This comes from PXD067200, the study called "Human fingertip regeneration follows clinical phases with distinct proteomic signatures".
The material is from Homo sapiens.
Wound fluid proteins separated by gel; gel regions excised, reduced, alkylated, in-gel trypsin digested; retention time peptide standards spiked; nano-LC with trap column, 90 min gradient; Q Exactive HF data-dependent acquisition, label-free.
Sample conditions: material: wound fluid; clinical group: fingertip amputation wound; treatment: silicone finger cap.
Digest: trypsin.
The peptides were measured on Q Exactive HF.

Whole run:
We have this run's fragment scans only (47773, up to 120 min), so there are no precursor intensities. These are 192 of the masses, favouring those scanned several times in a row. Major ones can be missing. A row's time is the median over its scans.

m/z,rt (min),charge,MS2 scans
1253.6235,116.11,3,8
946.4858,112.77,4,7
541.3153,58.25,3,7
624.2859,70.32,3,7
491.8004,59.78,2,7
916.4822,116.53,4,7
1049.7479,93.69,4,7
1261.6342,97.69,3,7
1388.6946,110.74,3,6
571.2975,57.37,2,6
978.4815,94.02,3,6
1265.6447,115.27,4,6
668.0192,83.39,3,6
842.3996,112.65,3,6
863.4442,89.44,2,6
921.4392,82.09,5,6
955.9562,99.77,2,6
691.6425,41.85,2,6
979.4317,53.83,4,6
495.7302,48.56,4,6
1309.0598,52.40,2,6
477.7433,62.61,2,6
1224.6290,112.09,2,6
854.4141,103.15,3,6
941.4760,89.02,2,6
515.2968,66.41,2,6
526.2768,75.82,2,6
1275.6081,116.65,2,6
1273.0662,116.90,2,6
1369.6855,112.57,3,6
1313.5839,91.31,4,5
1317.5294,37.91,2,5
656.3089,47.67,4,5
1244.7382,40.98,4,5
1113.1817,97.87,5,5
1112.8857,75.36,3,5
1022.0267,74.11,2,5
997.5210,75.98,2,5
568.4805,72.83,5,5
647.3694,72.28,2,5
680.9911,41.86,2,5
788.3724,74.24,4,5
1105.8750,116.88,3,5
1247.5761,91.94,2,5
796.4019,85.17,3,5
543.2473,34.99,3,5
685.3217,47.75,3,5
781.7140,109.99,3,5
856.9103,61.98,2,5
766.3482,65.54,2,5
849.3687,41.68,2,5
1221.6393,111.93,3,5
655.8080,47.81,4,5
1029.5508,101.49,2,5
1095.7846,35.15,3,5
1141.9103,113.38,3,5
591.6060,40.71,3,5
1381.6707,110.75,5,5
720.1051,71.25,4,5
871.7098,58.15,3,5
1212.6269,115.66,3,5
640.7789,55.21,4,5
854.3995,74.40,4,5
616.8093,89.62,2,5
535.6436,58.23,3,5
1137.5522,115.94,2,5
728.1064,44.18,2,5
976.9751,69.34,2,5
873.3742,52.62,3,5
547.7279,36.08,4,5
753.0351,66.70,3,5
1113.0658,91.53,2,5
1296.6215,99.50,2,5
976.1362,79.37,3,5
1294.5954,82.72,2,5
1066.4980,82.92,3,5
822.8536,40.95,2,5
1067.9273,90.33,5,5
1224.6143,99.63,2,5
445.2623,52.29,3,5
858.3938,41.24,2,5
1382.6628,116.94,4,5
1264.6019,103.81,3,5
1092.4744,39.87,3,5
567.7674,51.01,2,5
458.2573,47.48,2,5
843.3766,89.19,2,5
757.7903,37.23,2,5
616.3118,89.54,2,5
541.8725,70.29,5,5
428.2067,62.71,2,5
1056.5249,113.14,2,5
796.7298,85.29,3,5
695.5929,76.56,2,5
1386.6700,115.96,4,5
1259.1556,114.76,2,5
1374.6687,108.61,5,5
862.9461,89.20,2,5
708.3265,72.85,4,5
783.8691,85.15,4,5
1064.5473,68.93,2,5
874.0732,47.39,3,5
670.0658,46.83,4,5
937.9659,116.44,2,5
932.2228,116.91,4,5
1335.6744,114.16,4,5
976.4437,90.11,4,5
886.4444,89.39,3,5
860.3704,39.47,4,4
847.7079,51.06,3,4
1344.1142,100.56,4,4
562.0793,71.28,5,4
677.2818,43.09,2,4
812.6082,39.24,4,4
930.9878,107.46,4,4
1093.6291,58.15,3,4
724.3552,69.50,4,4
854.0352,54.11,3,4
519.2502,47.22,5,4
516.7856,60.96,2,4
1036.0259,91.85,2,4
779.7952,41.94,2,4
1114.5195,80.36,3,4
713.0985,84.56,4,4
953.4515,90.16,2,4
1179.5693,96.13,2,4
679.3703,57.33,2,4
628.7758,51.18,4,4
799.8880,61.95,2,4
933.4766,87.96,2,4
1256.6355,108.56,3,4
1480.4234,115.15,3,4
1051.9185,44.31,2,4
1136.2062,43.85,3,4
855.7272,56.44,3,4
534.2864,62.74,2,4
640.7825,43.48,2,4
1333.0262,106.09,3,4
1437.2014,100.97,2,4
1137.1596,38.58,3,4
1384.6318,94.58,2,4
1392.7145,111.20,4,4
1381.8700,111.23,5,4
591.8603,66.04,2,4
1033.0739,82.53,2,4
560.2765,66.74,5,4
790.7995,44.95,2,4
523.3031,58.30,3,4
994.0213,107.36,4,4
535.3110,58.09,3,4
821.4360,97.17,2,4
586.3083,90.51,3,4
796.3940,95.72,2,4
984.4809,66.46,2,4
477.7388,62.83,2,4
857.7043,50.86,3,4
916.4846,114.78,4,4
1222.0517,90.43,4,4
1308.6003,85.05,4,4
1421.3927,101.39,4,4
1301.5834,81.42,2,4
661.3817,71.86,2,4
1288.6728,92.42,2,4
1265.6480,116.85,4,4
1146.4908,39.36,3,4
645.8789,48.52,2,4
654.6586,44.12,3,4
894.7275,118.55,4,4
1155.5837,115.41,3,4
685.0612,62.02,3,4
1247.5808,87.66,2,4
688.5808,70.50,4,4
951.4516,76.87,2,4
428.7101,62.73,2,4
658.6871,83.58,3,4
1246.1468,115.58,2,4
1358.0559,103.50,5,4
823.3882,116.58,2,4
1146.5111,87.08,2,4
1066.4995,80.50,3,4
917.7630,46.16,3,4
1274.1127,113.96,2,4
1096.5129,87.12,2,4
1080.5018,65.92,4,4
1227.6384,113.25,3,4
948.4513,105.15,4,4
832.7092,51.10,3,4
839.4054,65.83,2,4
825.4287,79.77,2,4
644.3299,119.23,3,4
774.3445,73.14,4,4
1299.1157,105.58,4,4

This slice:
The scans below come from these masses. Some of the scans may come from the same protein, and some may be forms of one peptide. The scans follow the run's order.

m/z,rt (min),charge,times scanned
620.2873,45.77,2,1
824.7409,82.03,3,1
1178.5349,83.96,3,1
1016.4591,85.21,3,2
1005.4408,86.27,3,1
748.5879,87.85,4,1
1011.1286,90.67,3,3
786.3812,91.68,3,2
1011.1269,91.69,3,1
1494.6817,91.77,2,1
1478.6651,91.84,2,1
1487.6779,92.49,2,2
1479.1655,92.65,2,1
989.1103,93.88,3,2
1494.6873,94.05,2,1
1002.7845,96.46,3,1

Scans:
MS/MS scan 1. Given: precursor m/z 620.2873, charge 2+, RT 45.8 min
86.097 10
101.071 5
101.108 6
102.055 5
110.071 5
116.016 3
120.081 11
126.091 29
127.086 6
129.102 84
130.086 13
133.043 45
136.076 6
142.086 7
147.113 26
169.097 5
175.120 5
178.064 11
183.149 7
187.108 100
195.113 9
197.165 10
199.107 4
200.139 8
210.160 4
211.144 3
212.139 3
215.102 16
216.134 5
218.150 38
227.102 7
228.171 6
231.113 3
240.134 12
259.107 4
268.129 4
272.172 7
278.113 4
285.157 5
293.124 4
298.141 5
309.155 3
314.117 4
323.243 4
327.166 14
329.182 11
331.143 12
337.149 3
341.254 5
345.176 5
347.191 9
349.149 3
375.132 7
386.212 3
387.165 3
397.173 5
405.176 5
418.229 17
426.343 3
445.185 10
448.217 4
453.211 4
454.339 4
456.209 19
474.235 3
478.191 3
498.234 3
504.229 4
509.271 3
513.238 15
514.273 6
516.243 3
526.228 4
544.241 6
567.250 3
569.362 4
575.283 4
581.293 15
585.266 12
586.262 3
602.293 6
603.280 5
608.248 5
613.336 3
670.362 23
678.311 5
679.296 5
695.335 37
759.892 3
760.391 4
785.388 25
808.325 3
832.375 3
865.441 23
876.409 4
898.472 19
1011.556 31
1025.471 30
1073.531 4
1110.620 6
Rank 1: DVC(+57.02)K(+42.01)NYAEAK
ID confidence: very likely
Identified fragments: a2 (187.11) | y1-H2O (129.10) | immonium C(cam) (133.04) | y2 (218.15) | y6 (695.34) | y8 (1025.47) | immonium K(ac)-NH3 (126.09) | y1 (147.11) | y7 (865.44) | y4 (418.23) | b2 (215.10) | y5 (581.29) | y8++ (513.24) | y1-NH3 (130.09) | y3-H2O (329.18) | int(C(+57.02)K(+42.01)N) (445.19) | y3 (347.19) | y2-H2O (200.14) | b3 (375.13) | immonium Y (136.08) | immonium K (101.11) | y6-NH3 (678.31) | immonium E (102.06) | int(C(+57.02)K(+42.01)NY) (608.25) | y8-H2O++ (504.23) | int(K(+42.01)NY) (448.22) | int(NYAE) (478.19) | int(NYA) (349.15)

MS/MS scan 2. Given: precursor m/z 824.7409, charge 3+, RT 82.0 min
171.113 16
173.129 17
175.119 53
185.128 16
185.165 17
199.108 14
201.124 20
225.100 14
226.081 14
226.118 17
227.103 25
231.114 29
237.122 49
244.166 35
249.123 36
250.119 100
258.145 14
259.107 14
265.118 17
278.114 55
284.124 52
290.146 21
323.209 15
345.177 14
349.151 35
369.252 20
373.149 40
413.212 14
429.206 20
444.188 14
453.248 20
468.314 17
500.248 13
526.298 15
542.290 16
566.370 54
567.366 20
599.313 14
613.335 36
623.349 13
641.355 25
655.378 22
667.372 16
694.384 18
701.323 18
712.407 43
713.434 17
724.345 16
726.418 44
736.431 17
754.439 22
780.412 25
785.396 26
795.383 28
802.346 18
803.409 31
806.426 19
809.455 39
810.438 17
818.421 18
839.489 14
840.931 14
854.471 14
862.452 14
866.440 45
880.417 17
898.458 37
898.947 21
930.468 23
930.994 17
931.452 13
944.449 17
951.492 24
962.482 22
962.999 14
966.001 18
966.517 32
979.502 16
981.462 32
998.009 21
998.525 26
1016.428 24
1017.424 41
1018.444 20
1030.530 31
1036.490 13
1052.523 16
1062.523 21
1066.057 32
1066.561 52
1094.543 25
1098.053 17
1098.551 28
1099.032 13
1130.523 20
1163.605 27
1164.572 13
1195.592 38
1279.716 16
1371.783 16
Rank 1: NYAEAKDVFLGM(+15.99)FLYEYARR
ID confidence: very likely
Identified fragments: a2 (250.12) | b2 (278.11) | y1 (175.12) | y18-CH4SO++ M+1 (1066.56) | b3 (349.15) | y18-CH4SO++ (1066.06) | prec-CH4SO+++ (803.41) | y17-CH4SO++ (1030.53) | y18++ M+1 (1098.55) | y15++ (962.48) | y16++ (998.01) | y17++ (1062.52) | y18++ (1098.05) | y13++ (840.93)

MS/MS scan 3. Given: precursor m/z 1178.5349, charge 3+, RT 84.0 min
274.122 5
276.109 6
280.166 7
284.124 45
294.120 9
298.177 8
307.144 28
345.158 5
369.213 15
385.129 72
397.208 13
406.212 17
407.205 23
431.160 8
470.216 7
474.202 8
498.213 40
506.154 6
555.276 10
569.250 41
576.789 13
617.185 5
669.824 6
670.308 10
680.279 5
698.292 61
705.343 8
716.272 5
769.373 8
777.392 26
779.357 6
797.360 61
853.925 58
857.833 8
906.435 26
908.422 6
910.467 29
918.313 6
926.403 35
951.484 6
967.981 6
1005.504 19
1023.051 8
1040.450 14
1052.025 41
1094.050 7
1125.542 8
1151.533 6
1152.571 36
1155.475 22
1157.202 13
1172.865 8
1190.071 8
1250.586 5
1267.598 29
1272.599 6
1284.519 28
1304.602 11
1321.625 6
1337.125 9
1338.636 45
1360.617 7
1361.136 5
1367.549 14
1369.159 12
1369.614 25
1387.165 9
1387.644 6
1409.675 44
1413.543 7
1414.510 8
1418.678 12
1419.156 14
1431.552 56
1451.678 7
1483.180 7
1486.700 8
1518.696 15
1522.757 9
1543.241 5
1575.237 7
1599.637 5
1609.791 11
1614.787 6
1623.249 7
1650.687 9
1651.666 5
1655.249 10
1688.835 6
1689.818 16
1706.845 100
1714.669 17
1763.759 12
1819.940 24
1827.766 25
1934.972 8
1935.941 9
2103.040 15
Rank 1: SHC(+57.02)IAEVENDEMPADLPSLAADFVESK(+57.02)DVC(+57.02)K
ID confidence: long shot
Other candidates: SHC(+57.02)IAEVENDEMPADLPSLAADFVESKD(+57.02)VC(+57.02)K (long shot); SHC(+57.02)IAEVENDEMPADLPSLAADFVE(+57.02)SKDVC(+57.02)K (long shot)
The fragments leave the site open.
Identified fragments for the leading candidate: b3 (385.13) | b7 (797.36) | b6 (698.29) | int(PAD) (284.12) | b5 (569.25) | b4 (498.21) | b8 (926.40) | y2 (307.14) | b11 (1284.52) | b10 (1155.48) | y3 (406.21) | int(PSLA) (369.21) | y27++ (1518.70) | b9 (1040.45) | int(PADL) (397.21) | y23++ (1304.60) | y29++ (1655.25) | int(PSLAAD) (555.28) | int(LPS) (298.18) | y20++ (1125.54) | prec-NH3+++ (1172.87) | y21++ (1190.07) | int(C(+57.02)IAE) (474.20) | y26++ (1483.18) | int(LPS-H2O) (280.17) | a4 (470.22) | y24-NH3++ (1360.62) | y28++ (1575.24) | b7-H2O (779.36) | y9-NH3 (1151.53) | b6-H2O (680.28) | int(C(+57.02)IA) (345.16)

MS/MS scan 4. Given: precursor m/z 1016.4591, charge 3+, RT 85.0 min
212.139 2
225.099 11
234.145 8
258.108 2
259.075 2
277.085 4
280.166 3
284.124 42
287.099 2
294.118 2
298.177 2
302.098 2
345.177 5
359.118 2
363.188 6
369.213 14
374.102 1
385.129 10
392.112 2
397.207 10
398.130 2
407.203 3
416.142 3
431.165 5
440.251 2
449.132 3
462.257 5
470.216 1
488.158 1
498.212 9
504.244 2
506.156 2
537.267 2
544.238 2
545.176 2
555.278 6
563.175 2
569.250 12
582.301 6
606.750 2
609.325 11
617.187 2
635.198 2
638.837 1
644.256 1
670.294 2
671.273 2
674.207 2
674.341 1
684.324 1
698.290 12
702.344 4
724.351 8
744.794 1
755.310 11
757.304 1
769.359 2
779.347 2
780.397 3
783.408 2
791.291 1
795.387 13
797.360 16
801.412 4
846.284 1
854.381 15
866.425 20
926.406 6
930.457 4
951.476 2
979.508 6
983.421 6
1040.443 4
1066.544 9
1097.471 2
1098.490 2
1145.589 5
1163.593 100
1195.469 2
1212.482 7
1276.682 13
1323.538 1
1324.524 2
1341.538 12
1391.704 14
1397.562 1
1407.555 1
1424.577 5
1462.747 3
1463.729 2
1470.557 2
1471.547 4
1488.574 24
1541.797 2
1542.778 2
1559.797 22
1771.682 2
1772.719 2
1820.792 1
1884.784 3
Rank 1: SHC(+57.02)IAEVEND(+57.02)EM(+15.99)PADLPSLAADFVESK
ID confidence: long shot
Other candidates: SHC(+57.02)IAEVE(+57.02)NDEM(+15.99)PADLPSLAADFVESK (long shot)
The fragments leave the site open.
Identified fragments for the leading candidate: y11 (1163.59) | int(PAD) (284.12) | b12 (1488.57) | y15 (1559.80) | y8 (866.43) | b7 (797.36) | int(PSLA) (369.21) | y13 (1391.70) | y7 (795.39) | y12 (1276.68) | b11 (1341.54) | b6 (698.29) | b5 (569.25) | b2 (225.10) | y5 (609.33) | b3 (385.13) | int(PADL) (397.21) | b4 (498.21) | y10 (1066.54) | y6 (724.35) | y2 (234.15) | b8 (926.41) | int(PSLAAD) (555.28) | y9 (979.51) | y3 (363.19) | y11++ (582.30) | y4 (462.26) | b12-CH4SO (1424.58) | y11-H2O (1145.59) | y3-H2O (345.18) | int(EM(+15.99)) (277.09) | b12-NH3 (1471.55) | b9 (1040.44) | b16 (1884.78) | int(D(+57.02)EM(+15.99)) (449.13) | int(LPS-H2O) (280.17) | int(END(+57.02)) (416.14) | y14 (1462.75) | y15++ (780.40) | int(LPS) (298.18) | b12-H2O (1470.56) | int(ND(+57.02)EM(+15.99)) (563.18) | b11++ (671.27) | b7-H2O (779.35) | y15-H2O (1541.80) | int(AAD) (258.11) | int(D(+57.02)E) (302.10) | int(END(+57.02)-H2O) (398.13) | a6 (670.29) | b10++ (606.75) | b10-NH3 (1195.47) | y15-NH3 (1542.78) | int(ND(+57.02)) (287.10) | int(PSLAA) (440.25) | int(EM(+15.99)-H2O) (259.08) | b15 (1771.68) | b12++ (744.79) | a4 (470.22) | b11-H2O (1323.54) | y12++ (638.84)

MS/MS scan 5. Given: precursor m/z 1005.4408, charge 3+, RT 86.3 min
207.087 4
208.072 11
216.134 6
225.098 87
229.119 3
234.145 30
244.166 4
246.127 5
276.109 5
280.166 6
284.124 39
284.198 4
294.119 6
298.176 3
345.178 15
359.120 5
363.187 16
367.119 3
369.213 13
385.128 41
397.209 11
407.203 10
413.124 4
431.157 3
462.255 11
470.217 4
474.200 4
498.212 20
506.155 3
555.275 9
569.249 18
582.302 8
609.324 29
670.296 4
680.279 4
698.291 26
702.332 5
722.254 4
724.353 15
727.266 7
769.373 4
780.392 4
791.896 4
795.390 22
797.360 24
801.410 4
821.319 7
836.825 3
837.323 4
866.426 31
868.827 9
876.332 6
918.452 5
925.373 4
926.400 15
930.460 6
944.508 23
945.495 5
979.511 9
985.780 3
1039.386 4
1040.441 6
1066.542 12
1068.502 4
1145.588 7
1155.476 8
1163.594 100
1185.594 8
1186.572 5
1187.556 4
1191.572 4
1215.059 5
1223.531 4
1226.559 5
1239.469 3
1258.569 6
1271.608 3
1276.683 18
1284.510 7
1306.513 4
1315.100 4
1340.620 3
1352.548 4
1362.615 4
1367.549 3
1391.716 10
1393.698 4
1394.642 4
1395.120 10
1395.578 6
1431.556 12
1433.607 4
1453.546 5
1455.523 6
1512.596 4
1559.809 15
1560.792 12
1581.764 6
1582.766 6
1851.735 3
Rank 1: SHC(+57.02)IAEVENDEM(+15.99)PADLPSLAADFVESK with an aluminium ion in place of three protons (+23.958 Da); the site is not settled
ID confidence: very likely
Identified fragments: y11 (1163.59) | b2 (225.10) | b3 (385.13) | int(PAD) (284.12) | y8 (866.43) | y2 (234.15) | y5 (609.32) | b6 (698.29) | b7 (797.36) | y7 (795.39) | b4 (498.21) | b5 (569.25) | y12 (1276.68) | y3 (363.19) | b8 (926.40) | y15 (1559.81) | y6 (724.35) | y3-H2O (345.18) | int(PSLA) (369.21) | y10 (1066.54) | int(PADL) (397.21) | y4 (462.26) | y13 (1391.72) | int(PSLAAD) (555.28) | y9 (979.51) | y11++ (582.30) | y11-H2O (1145.59) | b9 (1040.44) | y2-H2O (216.13) | b12 (1455.52) | int(LPS-H2O) (280.17) | y17++ (918.45) | a4 (470.22) | int(C(+57.02)IAE) (474.20) | y15++ (780.39) | b6-H2O (680.28) | b2-H2O (207.09) | y22++ (1223.53) | a6 (670.30) | int(M(+15.99)PAD) (431.16) | int(LPS) (298.18) | int(EV) (229.12) | b3-H2O (367.12)

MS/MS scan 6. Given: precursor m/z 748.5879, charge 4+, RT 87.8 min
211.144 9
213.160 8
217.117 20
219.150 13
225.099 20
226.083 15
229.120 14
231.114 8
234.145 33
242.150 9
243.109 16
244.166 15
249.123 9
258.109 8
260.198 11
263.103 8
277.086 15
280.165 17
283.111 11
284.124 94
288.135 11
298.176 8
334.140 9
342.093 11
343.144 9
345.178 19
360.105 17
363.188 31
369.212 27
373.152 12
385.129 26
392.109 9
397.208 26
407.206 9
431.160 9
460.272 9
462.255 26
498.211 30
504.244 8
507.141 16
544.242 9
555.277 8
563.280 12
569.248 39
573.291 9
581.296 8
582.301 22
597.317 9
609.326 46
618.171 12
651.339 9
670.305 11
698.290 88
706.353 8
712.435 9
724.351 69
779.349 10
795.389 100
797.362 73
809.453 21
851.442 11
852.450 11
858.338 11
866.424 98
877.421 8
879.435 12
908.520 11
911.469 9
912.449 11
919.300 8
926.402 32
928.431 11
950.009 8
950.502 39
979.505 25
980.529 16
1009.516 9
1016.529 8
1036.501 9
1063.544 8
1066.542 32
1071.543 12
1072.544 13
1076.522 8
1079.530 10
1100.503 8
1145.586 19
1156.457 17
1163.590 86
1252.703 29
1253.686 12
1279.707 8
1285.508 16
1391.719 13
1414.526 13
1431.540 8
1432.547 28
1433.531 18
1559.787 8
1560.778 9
Relative to scan 5, the neutral mass is about 22.98 Da lighter. The peaks in common include scan 5's y7, y8, y9, y10, y11, y11++, y13 and y15. Shifted by that mass: that scan's b12 to 1432.55.
Rank 1: SHC(+57.02)IAEVEN(+0.98)DEM(+15.99)PADLPSLAADFVESK
ID confidence: very likely
Identified fragments: y7 (795.39) | y8 (866.42) | int(PAD) (284.12) | b6 (698.29) | y11 (1163.59) | b7 (797.36) | y6 (724.35) | y5 (609.33) | b5 (569.25) | y2 (234.15) | b8 (926.40) | y10 (1066.54) | y3 (363.19) | b4 (498.21) | b12 (1432.55) | int(PSLA) (369.21) | y4 (462.26) | int(PADL) (397.21) | b3 (385.13) | y9 (979.51) | y11++ (582.30) | b2 (225.10) | y2-NH3 (217.12) | y11-H2O (1145.59) | y3-H2O (345.18) | int(LPS-H2O) (280.17) | b10 (1156.46) | int(EN(+0.98)D) (360.11) | int(N(+0.98)DEM(+15.99)) (507.14) | b11 (1285.51) | int(EM(+15.99)) (277.09) | int(EV) (229.12) | y13 (1391.72) | b12-H2O (1414.53) | b15++ (858.34) | int(EN(+0.98)D-H2O) (342.09) | b7-H2O (779.35) | int(ADF) (334.14) | y15 M+1 (1560.78) | int(M(+15.99)PAD) (431.16) | y11-H2O++ (573.29) | int(LP) (211.14) | int(LPS) (298.18) | int(DF) (263.10) | int(PADLPS) (581.30) | int(AAD) (258.11) | int(PSLAAD) (555.28) | y15 (1559.79)

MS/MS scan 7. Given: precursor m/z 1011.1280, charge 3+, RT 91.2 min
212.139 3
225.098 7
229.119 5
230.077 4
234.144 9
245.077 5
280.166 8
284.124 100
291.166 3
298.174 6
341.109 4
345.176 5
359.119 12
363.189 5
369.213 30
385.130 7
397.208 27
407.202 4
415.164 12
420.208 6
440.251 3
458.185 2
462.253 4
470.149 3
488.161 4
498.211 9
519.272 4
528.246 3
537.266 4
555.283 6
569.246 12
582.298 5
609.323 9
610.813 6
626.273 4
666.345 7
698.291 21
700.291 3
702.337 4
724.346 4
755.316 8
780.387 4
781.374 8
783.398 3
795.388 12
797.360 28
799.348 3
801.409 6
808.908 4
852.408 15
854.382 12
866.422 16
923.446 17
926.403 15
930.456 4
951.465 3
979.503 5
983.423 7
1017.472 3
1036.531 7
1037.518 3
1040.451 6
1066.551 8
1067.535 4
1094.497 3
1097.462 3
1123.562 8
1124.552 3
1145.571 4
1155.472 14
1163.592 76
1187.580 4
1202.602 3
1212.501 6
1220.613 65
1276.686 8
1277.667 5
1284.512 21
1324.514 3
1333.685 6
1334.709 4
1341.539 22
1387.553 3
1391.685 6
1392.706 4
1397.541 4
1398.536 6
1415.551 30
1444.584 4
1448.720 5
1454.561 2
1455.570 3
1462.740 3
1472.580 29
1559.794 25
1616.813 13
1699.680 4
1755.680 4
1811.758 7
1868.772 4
Rank 1: SHC(+57.02)IAEVENDEMPADLPSLAAD(+57.02)FVESK
ID confidence: long shot
Other candidates: SHC(+57.02)IAEVENDE(+57.02)MPADLPSLAADFVESK (long shot); SHC(+57.02)IAEVENDEMPAD(+57.02)LPSLAADFVESK (long shot)
The fragments leave the site open.
Identified fragments for the leading candidate: int(PAD) (284.12) | y11 (1220.61) | b12 (1415.55) | int(PSLA) (369.21) | b7 (797.36) | int(PADL) (397.21) | b6 (698.29) | b11 (1284.51) | y8 (923.45) | y7 (852.41) | b8 (926.40) | b10 (1155.47) | y15 (1616.81) | b5 (569.25) | int(MPAD) (415.16) | int(END) (359.12) | b4 (498.21) | y2 (234.14) | y5 (609.32) | y10 (1123.56) | y6 (781.37) | int(LPS-H2O) (280.17) | y9 (1036.53) | b16 (1811.76) | b2 (225.10) | b3 (385.13) | int(LPS) (298.17) | b9 (1040.45) | y12 (1333.69) | b12-NH3 (1398.54) | y11++ (610.81) | y3 (363.19) | y13 (1448.72) | y3-H2O (345.18) | int(END-H2O) (341.11) | y4 (462.25) | b12-H2O (1397.54) | int(ENDE) (488.16) | y15++ (808.91) | a12 (1387.55) | y11-H2O (1202.60) | int(PSLAA) (440.25) | int(VEND) (458.19)

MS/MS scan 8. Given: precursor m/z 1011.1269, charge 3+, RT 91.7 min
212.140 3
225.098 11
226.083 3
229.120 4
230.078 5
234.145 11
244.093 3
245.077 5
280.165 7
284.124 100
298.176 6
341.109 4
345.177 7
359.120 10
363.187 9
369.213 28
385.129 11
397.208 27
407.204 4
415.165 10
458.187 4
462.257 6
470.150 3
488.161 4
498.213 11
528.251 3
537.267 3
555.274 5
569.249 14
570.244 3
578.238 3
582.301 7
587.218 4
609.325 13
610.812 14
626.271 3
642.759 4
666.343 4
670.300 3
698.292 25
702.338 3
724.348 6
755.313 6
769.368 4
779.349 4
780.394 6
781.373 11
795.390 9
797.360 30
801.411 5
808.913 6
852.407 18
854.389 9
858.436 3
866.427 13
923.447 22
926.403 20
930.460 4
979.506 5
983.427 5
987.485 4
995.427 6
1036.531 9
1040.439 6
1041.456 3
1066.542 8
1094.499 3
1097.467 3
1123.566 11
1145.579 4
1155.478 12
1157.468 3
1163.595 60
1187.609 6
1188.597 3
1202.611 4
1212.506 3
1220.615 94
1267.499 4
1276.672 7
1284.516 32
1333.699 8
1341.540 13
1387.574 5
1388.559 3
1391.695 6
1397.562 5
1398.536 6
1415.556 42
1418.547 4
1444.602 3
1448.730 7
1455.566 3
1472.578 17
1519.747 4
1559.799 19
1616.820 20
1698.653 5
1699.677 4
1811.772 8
Compared with scan 5, the neutral mass is about 17.06 Da heavier. Recurring here: scan 5's b6, b7, b8, b9, y2, y3, y4 and y5.
Rank 1: SHC(+57.02)IAEVENDEMPADLPSLAAD(+57.02)FVESK
ID confidence: likely
Identified fragments: int(PAD) (284.12) | y11 (1220.62) | b12 (1415.56) | b11 (1284.52) | b7 (797.36) | int(PSLA) (369.21) | int(PADL) (397.21) | b6 (698.29) | y8 (923.45) | b8 (926.40) | y15 (1616.82) | y7 (852.41) | b5 (569.25) | y11++ (610.81) | y5 (609.33) | b10 (1155.48) | b3 (385.13) | y2 (234.15) | y6 (781.37) | b4 (498.21) | y10 (1123.57) | b2 (225.10) | int(MPAD) (415.17) | int(END) (359.12) | y9 (1036.53) | y3 (363.19) | y12 (1333.70) | b16 (1811.77) | y13 (1448.73) | int(LPS-H2O) (280.17) | y3-H2O (345.18) | int(LPS) (298.18) | y4 (462.26) | y15++ (808.91) | b12-NH3 (1398.54) | b9 (1040.44) | int(DE) (245.08) | int(ND) (230.08) | b11-NH3 (1267.50) | int(ENDE) (488.16) | int(EV) (229.12) | a7 (769.37) | int(VEND) (458.19) | b11++ (642.76) | int(END-H2O) (341.11) | y11-H2O (1202.61) | b7-H2O (779.35) | b10++ (578.24) | int(EN) (244.09) | int(EN-H2O) (226.08) | a6 (670.30)

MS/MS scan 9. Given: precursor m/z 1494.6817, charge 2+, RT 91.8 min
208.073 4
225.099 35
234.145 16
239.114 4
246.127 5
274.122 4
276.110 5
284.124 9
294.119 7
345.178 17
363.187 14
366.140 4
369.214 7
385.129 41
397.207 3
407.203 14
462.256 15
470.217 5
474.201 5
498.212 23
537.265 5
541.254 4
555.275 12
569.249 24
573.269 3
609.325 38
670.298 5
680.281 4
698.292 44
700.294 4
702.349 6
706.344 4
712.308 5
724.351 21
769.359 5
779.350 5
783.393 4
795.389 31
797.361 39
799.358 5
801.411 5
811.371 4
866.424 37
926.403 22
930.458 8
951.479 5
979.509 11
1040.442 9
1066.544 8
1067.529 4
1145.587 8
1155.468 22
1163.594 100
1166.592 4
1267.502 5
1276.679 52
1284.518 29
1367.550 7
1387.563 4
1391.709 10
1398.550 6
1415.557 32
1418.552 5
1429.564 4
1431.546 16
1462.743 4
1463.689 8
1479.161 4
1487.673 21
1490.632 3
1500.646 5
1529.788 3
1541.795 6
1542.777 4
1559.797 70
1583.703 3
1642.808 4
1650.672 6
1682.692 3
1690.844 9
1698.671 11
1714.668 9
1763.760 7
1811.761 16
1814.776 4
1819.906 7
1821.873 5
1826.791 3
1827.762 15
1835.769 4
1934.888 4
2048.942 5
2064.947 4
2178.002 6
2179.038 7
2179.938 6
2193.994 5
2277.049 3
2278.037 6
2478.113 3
Rank 1: no peptide assigned

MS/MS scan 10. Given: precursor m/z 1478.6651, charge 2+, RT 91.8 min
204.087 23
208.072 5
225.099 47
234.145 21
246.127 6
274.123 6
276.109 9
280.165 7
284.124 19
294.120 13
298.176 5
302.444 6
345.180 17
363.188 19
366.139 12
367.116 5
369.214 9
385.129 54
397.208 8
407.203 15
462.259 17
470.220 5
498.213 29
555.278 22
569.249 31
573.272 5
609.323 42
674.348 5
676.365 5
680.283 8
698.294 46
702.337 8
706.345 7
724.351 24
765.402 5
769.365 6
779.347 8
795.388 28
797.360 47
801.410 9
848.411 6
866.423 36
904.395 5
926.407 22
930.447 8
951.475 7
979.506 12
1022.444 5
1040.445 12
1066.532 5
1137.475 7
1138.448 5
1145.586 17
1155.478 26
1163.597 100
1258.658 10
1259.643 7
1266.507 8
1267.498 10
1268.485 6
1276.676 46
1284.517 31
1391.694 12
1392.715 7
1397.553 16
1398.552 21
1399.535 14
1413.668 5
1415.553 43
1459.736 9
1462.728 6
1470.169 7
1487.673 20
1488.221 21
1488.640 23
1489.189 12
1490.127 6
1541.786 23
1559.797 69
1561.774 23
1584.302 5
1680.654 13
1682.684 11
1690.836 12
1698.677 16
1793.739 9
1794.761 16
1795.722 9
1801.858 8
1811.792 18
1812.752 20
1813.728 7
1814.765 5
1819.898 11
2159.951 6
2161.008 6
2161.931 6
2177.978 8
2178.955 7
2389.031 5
Rank 1: no peptide assigned

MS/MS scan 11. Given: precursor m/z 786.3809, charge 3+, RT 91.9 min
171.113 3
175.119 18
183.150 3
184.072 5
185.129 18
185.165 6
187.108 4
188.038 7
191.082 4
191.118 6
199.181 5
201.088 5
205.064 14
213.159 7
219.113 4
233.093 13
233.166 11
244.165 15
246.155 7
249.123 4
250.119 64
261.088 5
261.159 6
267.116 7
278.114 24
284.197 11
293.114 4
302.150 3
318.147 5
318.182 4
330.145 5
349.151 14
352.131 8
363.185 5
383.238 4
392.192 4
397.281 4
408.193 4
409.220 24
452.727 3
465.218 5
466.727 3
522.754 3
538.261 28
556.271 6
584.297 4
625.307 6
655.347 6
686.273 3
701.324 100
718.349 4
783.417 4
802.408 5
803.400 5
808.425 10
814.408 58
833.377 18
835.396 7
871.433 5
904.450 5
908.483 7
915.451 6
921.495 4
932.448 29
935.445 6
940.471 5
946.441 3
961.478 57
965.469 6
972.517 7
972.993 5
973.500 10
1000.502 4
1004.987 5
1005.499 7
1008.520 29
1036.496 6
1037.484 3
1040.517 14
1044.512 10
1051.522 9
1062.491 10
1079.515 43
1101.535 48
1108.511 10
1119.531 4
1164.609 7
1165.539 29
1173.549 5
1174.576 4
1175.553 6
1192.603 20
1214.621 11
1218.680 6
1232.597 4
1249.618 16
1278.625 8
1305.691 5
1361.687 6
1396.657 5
Rank 1: NYAEAK(+57.02)DVFLGMFLYEYAR
ID confidence: toss-up
Other candidates: NYAEAKD(+57.02)VFLGMFLYEYAR (long shot); NYAEAKDVFLGM(+57.02)FLYEYAR (long shot)
The fragments leave the site open.
Identified fragments for the leading candidate: y5 (701.32) | a2 (250.12) | y6 (814.41) | y7 (961.48) | y4 (538.26) | y3 (409.22) | b2 (278.11) | y1 (175.12) | y17++ (1040.52) | b3 (349.15) | y2 (246.16) | b12 (1396.66) | b2-NH3 (261.09) | y16++ (1004.99) | y15++ (940.47) | int(FLG) (318.18) | y3-NH3 (392.19)

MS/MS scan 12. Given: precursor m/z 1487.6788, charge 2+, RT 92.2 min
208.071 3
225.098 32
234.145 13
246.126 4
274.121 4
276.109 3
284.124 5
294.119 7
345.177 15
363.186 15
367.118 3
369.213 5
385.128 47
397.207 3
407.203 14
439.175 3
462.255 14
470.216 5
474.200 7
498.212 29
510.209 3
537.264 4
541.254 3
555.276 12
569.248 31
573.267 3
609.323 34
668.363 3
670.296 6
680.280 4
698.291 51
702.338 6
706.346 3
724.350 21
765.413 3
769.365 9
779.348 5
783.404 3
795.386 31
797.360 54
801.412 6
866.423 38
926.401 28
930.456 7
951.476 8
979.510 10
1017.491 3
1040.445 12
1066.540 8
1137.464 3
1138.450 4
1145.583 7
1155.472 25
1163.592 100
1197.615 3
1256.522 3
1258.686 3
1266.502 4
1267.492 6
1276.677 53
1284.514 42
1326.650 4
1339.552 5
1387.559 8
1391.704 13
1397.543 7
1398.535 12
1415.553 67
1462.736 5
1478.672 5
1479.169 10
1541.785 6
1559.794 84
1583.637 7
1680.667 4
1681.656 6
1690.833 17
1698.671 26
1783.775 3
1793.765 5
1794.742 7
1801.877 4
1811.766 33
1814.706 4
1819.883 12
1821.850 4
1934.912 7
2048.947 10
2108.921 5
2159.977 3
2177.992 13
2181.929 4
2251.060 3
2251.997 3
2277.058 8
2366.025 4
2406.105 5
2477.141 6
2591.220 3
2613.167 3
Relative to scan 6, this peptide measures about 16.98 Da lighter. Recurring here: that scan's y6, y7, y8, y9, y10, y11, y13 and y15. Moved by the same mass: scan 6's b12 to 1415.55.
Rank 1: SHC(+57.02)IAEVENDEMPADLPSLAADFVESK
ID confidence: near certain
Identified fragments: y11 (1163.59) | y15 (1559.79) | b12 (1415.55) | b7 (797.36) | y12 (1276.68) | b6 (698.29) | b3 (385.13) | b11 (1284.51) | y8 (866.42) | y5 (609.32) | b16 (1811.77) | b2 (225.10) | y7 (795.39) | b5 (569.25) | b4 (498.21) | b8 (926.40) | b15 (1698.67) | b10 (1155.47) | y6 (724.35) | y16 (1690.83) | y3 (363.19) | y3-H2O (345.18) | y4 (462.26) | y2 (234.15) | y13 (1391.70) | y20 (2177.99) | int(PSLAAD) (555.28) | b12-NH3 (1398.54) | b9 (1040.45) | y17 (1819.88) | prec-NH3++ (1479.17) | y9 (979.51) | y19 (2048.95) | a7 (769.37) | y10 (1066.54) | y21 (2277.06) | a12 (1387.56) | b12-H2O (1397.54) | b16-NH3 (1794.74) | y11-H2O (1145.58) | int(C(+57.02)IAE) (474.20) | y18 (1934.91) | b14 (1583.64) | y23 (2477.14) | a6 (670.30) | b11-NH3 (1267.49) | y15-H2O (1541.79) | b15-NH3 (1681.66) | a4 (470.22) | b7-H2O (779.35) | y14 (1462.74) | int(PAD) (284.12) | prec-H2O++ (1478.67) | y22 (2406.11) | b19 (2108.92) | int(PSLA) (369.21) | b6-H2O (680.28) | b11-H2O (1266.50) | b15-H2O (1680.67) | int(C(+57.02)I-CO) (246.13) | b22 (2366.03) | int(C(+57.02)I) (274.12) | y17-H2O (1801.88) | b10-NH3 (1138.45) | y20-H2O (2159.98) | a11 (1256.52) | b3-H2O (367.12) | a5 (541.25) | int(PADL) (397.21) | b10-H2O (1137.46) | y6-H2O (706.35)

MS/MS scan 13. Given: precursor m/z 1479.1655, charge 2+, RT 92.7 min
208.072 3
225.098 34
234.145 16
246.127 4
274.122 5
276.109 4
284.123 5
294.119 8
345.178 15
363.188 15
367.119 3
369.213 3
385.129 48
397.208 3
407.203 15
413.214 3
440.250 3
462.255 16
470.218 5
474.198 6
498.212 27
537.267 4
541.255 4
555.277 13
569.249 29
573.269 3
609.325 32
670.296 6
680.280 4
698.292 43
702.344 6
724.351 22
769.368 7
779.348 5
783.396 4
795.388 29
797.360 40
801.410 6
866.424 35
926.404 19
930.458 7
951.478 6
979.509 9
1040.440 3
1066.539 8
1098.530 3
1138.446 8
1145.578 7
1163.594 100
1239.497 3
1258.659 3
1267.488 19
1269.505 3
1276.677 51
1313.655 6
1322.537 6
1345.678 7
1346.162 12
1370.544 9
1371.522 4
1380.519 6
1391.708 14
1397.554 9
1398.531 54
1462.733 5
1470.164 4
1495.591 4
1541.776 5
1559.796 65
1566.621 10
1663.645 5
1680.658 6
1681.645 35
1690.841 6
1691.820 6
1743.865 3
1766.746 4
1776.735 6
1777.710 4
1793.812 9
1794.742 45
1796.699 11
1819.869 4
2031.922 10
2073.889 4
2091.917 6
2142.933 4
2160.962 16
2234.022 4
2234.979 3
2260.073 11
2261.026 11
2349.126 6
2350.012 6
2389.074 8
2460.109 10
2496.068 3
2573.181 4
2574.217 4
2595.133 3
Against scan 12, the neutral mass is about 17.03 Da lighter. The peaks in common include scan 12's y10, y11, y12, y13, y14, y15, y16 and y17. Shifted by that mass: scan 12's b10 to 1138.45, b11 to 1267.49, b12 to 1398.53, b14 to 1566.62, b15 to 1681.65.
Rank 1: SHC(+57.02)IAEVEN(-17.03)DEMPADLPSLAADFVESK
ID confidence: toss-up
Identified fragments: y11 (1163.59) | y15 (1559.80) | b12 (1398.53) | y12 (1276.68) | b3 (385.13) | b16 (1794.74) | b6 (698.29) | b7 (797.36) | b15 (1681.65) | y8 (866.42) | b2 (225.10) | y5 (609.33) | y7 (795.39) | b5 (569.25) | b4 (498.21) | y6 (724.35) | b11 (1267.49) | b8 (926.40) | y20 (2160.96) | y2 (234.15) | y4 (462.26) | y3-H2O (345.18) | y3 (363.19) | y13 (1391.71) | int(PSLAAD) (555.28) | y23 (2460.11) | y19 (2031.92) | b14 (1566.62) | y9 (979.51) | y10 (1066.54) | y22 (2389.07) | b10 (1138.45) | y11-H2O (1145.58) | a7 (769.37) | int(C(+57.02)IAE) (474.20) | a6 (670.30) | y16 (1690.84) | b12-H2O (1380.52) | a4 (470.22) | int(PAD) (284.12) | y14 (1462.73) | b15-H2O (1663.65) | int(C(+57.02)I) (274.12) | y15-H2O (1541.78) | b7-H2O (779.35) | b16-NH3 (1777.71) | int(C(+57.02)I-CO) (246.13) | prec-H2O++ (1470.16) | a16 (1766.75) | y17 (1819.87) | b19-H2O (2073.89) | y24 (2573.18) | b6-H2O (680.28) | b13 (1495.59) | a5 (541.26) | b3-H2O (367.12) | y12-H2O (1258.66) | b24 (2595.13) | b23 (2496.07) | int(PSLA) (369.21) | a11 (1239.50) | int(PSLAA) (440.25) | int(PADL) (397.21)

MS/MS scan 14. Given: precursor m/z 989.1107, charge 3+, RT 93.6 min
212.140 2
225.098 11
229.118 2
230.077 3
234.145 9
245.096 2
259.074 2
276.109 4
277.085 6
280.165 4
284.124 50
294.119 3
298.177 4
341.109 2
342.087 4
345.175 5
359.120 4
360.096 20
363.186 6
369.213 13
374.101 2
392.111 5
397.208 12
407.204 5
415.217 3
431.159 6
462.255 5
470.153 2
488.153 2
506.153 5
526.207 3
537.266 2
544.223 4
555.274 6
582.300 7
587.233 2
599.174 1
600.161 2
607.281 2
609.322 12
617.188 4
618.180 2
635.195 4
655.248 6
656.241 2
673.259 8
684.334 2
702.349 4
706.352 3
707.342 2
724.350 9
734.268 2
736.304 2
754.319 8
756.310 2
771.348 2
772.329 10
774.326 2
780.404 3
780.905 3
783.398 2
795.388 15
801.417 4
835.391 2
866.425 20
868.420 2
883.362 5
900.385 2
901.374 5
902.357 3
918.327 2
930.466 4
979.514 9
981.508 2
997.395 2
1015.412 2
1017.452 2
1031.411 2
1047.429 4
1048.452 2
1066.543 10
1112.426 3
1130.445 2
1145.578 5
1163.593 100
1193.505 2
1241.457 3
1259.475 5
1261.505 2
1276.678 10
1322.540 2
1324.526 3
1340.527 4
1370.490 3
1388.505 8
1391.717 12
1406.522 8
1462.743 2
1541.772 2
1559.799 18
Relative to scan 12, this peptide measures about 9.03 Da lighter. Recurring here: that scan's y8, y9, y10, y11, y12, y13, y14 and y15. Moved by the same mass: that scan's b9 to 1031.41, b12 to 1406.52.
Rank 1: SHC(+47.98)IAEVENDEMPADLPSLAADFVESK
ID confidence: likely
Identified fragments: y11 (1163.59) | int(PAD) (284.12) | y8 (866.43) | y15 (1559.80) | y7 (795.39) | int(PSLA) (369.21) | int(PADL) (397.21) | y5 (609.32) | y13 (1391.72) | b2 (225.10) | y12 (1276.68) | y10 (1066.54) | y2 (234.15) | y6 (724.35) | y9 (979.51) | b12-H2O (1388.51) | b12 (1406.52) | y11++ (582.30) | y3 (363.19) | int(PSLAAD) (555.27) | y4 (462.26) | y3-H2O (345.18) | y11-H2O (1145.58) | int(END) (359.12) | int(LPS-H2O) (280.17) | int(LPS) (298.18) | y15++ M+1 (780.91) | y15++ (780.40) | int(ND) (230.08) | int(EV) (229.12) | y14 (1462.74) | int(END-H2O) (341.11) | y15-H2O (1541.77) | b9 (1031.41)

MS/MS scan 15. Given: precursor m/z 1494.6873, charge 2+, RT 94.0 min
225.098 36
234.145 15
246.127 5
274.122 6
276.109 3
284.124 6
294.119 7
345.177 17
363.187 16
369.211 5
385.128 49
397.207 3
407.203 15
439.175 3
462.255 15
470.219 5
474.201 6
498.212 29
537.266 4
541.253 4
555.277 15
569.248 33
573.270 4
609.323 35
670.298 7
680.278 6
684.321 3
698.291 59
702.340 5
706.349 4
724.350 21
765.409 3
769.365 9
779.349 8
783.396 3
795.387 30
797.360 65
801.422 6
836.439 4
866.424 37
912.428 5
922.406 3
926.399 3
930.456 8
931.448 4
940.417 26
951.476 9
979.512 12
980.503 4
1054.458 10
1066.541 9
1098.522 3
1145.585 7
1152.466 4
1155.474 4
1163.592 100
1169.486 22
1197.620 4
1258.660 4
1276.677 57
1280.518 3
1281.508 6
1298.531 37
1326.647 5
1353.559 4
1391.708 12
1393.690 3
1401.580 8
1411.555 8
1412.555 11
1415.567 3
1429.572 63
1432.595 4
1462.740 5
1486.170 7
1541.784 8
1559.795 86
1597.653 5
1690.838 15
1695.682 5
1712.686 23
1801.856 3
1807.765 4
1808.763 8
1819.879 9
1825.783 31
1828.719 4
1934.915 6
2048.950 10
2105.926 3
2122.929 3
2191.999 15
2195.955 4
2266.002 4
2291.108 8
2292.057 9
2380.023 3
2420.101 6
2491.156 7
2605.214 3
Against scan 12, this peptide measures about 14.02 Da heavier. Shared peaks include scan 12's y12, y13, y14, y15, y16, y17, y18 and y19. Moved by the same mass: scan 12's b8 to 940.42, b9 to 1054.46, b10 to 1169.49, b11 to 1298.53, b12 to 1429.57.
Rank 1: SHC(+57.02)IAEVE(+14.02)NDEMPADLPSLAADFVESK
ID confidence: very likely
Identified fragments: y11 (1163.59) | y15 (1559.80) | b7 (797.36) | b12 (1429.57) | b6 (698.29) | y12 (1276.68) | b3 (385.13) | y8 (866.42) | b11 (1298.53) | b2 (225.10) | y5 (609.32) | b5 (569.25) | b16 (1825.78) | y7 (795.39) | b4 (498.21) | b8 (940.42) | b15 (1712.69) | b10 (1169.49) | y6 (724.35) | y3-H2O (345.18) | y3 (363.19) | int(PSLAAD) (555.28) | y2 (234.15) | y16 (1690.84) | y20 (2192.00) | y4 (462.26) | y13 (1391.71) | y9 (979.51) | b12-NH3 (1412.56) | b9 (1054.46) | y19 (2048.95) | y10 (1066.54) | y17 (1819.88) | a7 (769.37) | a12 (1401.58) | y15-H2O (1541.78) | b12-H2O (1411.56) | b16-H2O M+1 (1808.76) | b7-H2O (779.35) | a6 (670.30) | y23 (2491.16) | y11-H2O (1145.59) | prec-NH3++ (1486.17) | b11-NH3 (1281.51) | y22 (2420.10) | int(PAD) (284.12) | int(C(+57.02)IAE) (474.20) | y18 (1934.92) | int(C(+57.02)I) (274.12) | b6-H2O (680.28) | a4 (470.22) | b14 (1597.65) | int(PSLA) (369.21) | a8 (912.43) | y14 (1462.74) | int(C(+57.02)I-CO) (246.13) | b16-H2O (1807.77) | b10-NH3 (1152.47) | a5 (541.25) | y12-H2O (1258.66) | int(PADL) (397.21) | b22 (2380.02) | b19 (2122.93) | b8-H2O (922.41) | y17-H2O (1801.86) | b19-NH3 (2105.93) | b11-H2O (1280.52)

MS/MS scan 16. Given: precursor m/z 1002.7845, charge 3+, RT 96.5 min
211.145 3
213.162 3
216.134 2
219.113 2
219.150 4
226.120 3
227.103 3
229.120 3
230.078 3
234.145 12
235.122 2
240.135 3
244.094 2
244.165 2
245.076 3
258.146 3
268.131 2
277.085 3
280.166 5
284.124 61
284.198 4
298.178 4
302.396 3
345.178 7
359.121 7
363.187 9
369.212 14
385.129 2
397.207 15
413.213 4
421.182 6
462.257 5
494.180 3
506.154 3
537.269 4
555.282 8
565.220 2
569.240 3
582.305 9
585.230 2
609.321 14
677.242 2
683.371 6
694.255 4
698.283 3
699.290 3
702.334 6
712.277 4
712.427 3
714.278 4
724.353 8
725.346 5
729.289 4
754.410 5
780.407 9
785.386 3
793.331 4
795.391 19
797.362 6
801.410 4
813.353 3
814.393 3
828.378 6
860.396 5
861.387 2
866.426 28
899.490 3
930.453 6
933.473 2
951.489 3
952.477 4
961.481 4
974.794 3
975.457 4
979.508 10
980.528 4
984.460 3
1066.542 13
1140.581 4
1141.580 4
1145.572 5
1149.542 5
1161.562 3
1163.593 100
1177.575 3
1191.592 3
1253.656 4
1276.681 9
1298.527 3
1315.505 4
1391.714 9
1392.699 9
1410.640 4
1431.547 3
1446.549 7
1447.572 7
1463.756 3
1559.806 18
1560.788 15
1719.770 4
Rank 1: none found

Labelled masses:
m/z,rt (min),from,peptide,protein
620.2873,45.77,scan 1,DVC(+57.02)K(+42.01)NYAEAK,ALB
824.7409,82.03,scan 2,NYAEAKDVFLGM(+15.99)FLYEYARR,ALB
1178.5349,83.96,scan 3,SHC(+57.02)IAEVENDEMPADLPSLAADFVESK(+57.02)DVC(+57.02)K (only a guess),"ALB, if the peptide is right"
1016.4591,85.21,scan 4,SHC(+57.02)IAEVEND(+57.02)EM(+15.99)PADLPSLAADFVESK (only a guess),"ALB, if the peptide is right"
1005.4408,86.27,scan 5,SHC(+57.02)IAEVENDEM(+15.99)PADLPSLAADFVESK + an aluminium ion in place of three protons (+23.958 Da) (site open),ALB
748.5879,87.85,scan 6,SHC(+57.02)IAEVEN(+0.98)DEM(+15.99)PADLPSLAADFVESK,ALB
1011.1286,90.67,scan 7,SHC(+57.02)IAEVENDEMPADLPSLAAD(+57.02)FVESK (only a guess),"ALB, if the peptide is right"
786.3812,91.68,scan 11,NYAEAK(+57.02)DVFLGMFLYEYAR (only a guess),"ALB, if the peptide is right"
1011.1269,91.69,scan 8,SHC(+57.02)IAEVENDEMPADLPSLAAD(+57.02)FVESK (uncertain),"ALB, if the peptide is right"
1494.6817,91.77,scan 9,unlabelled,-
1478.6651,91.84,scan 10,unlabelled,-
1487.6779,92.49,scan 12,SHC(+57.02)IAEVENDEMPADLPSLAADFVESK,ALB
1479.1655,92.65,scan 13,SHC(+57.02)IAEVEN(-17.03)DEMPADLPSLAADFVESK (uncertain),"ALB, if the peptide is right"
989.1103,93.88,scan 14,SHC(+47.98)IAEVENDEMPADLPSLAADFVESK (uncertain),"ALB, if the peptide is right"
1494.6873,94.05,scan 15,SHC(+57.02)IAEVE(+14.02)NDEMPADLPSLAADFVESK,ALB
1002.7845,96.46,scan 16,unlabelled,-

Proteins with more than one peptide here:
- Scans 1, 2, 5, 6, 12 and 15: 3 peptides of Albumin (ALB, P02768). These scans cover residues 311-361 of its 609 residues. Scans 3, 4, 7, 8, 11, 13 and 14 may belong here too.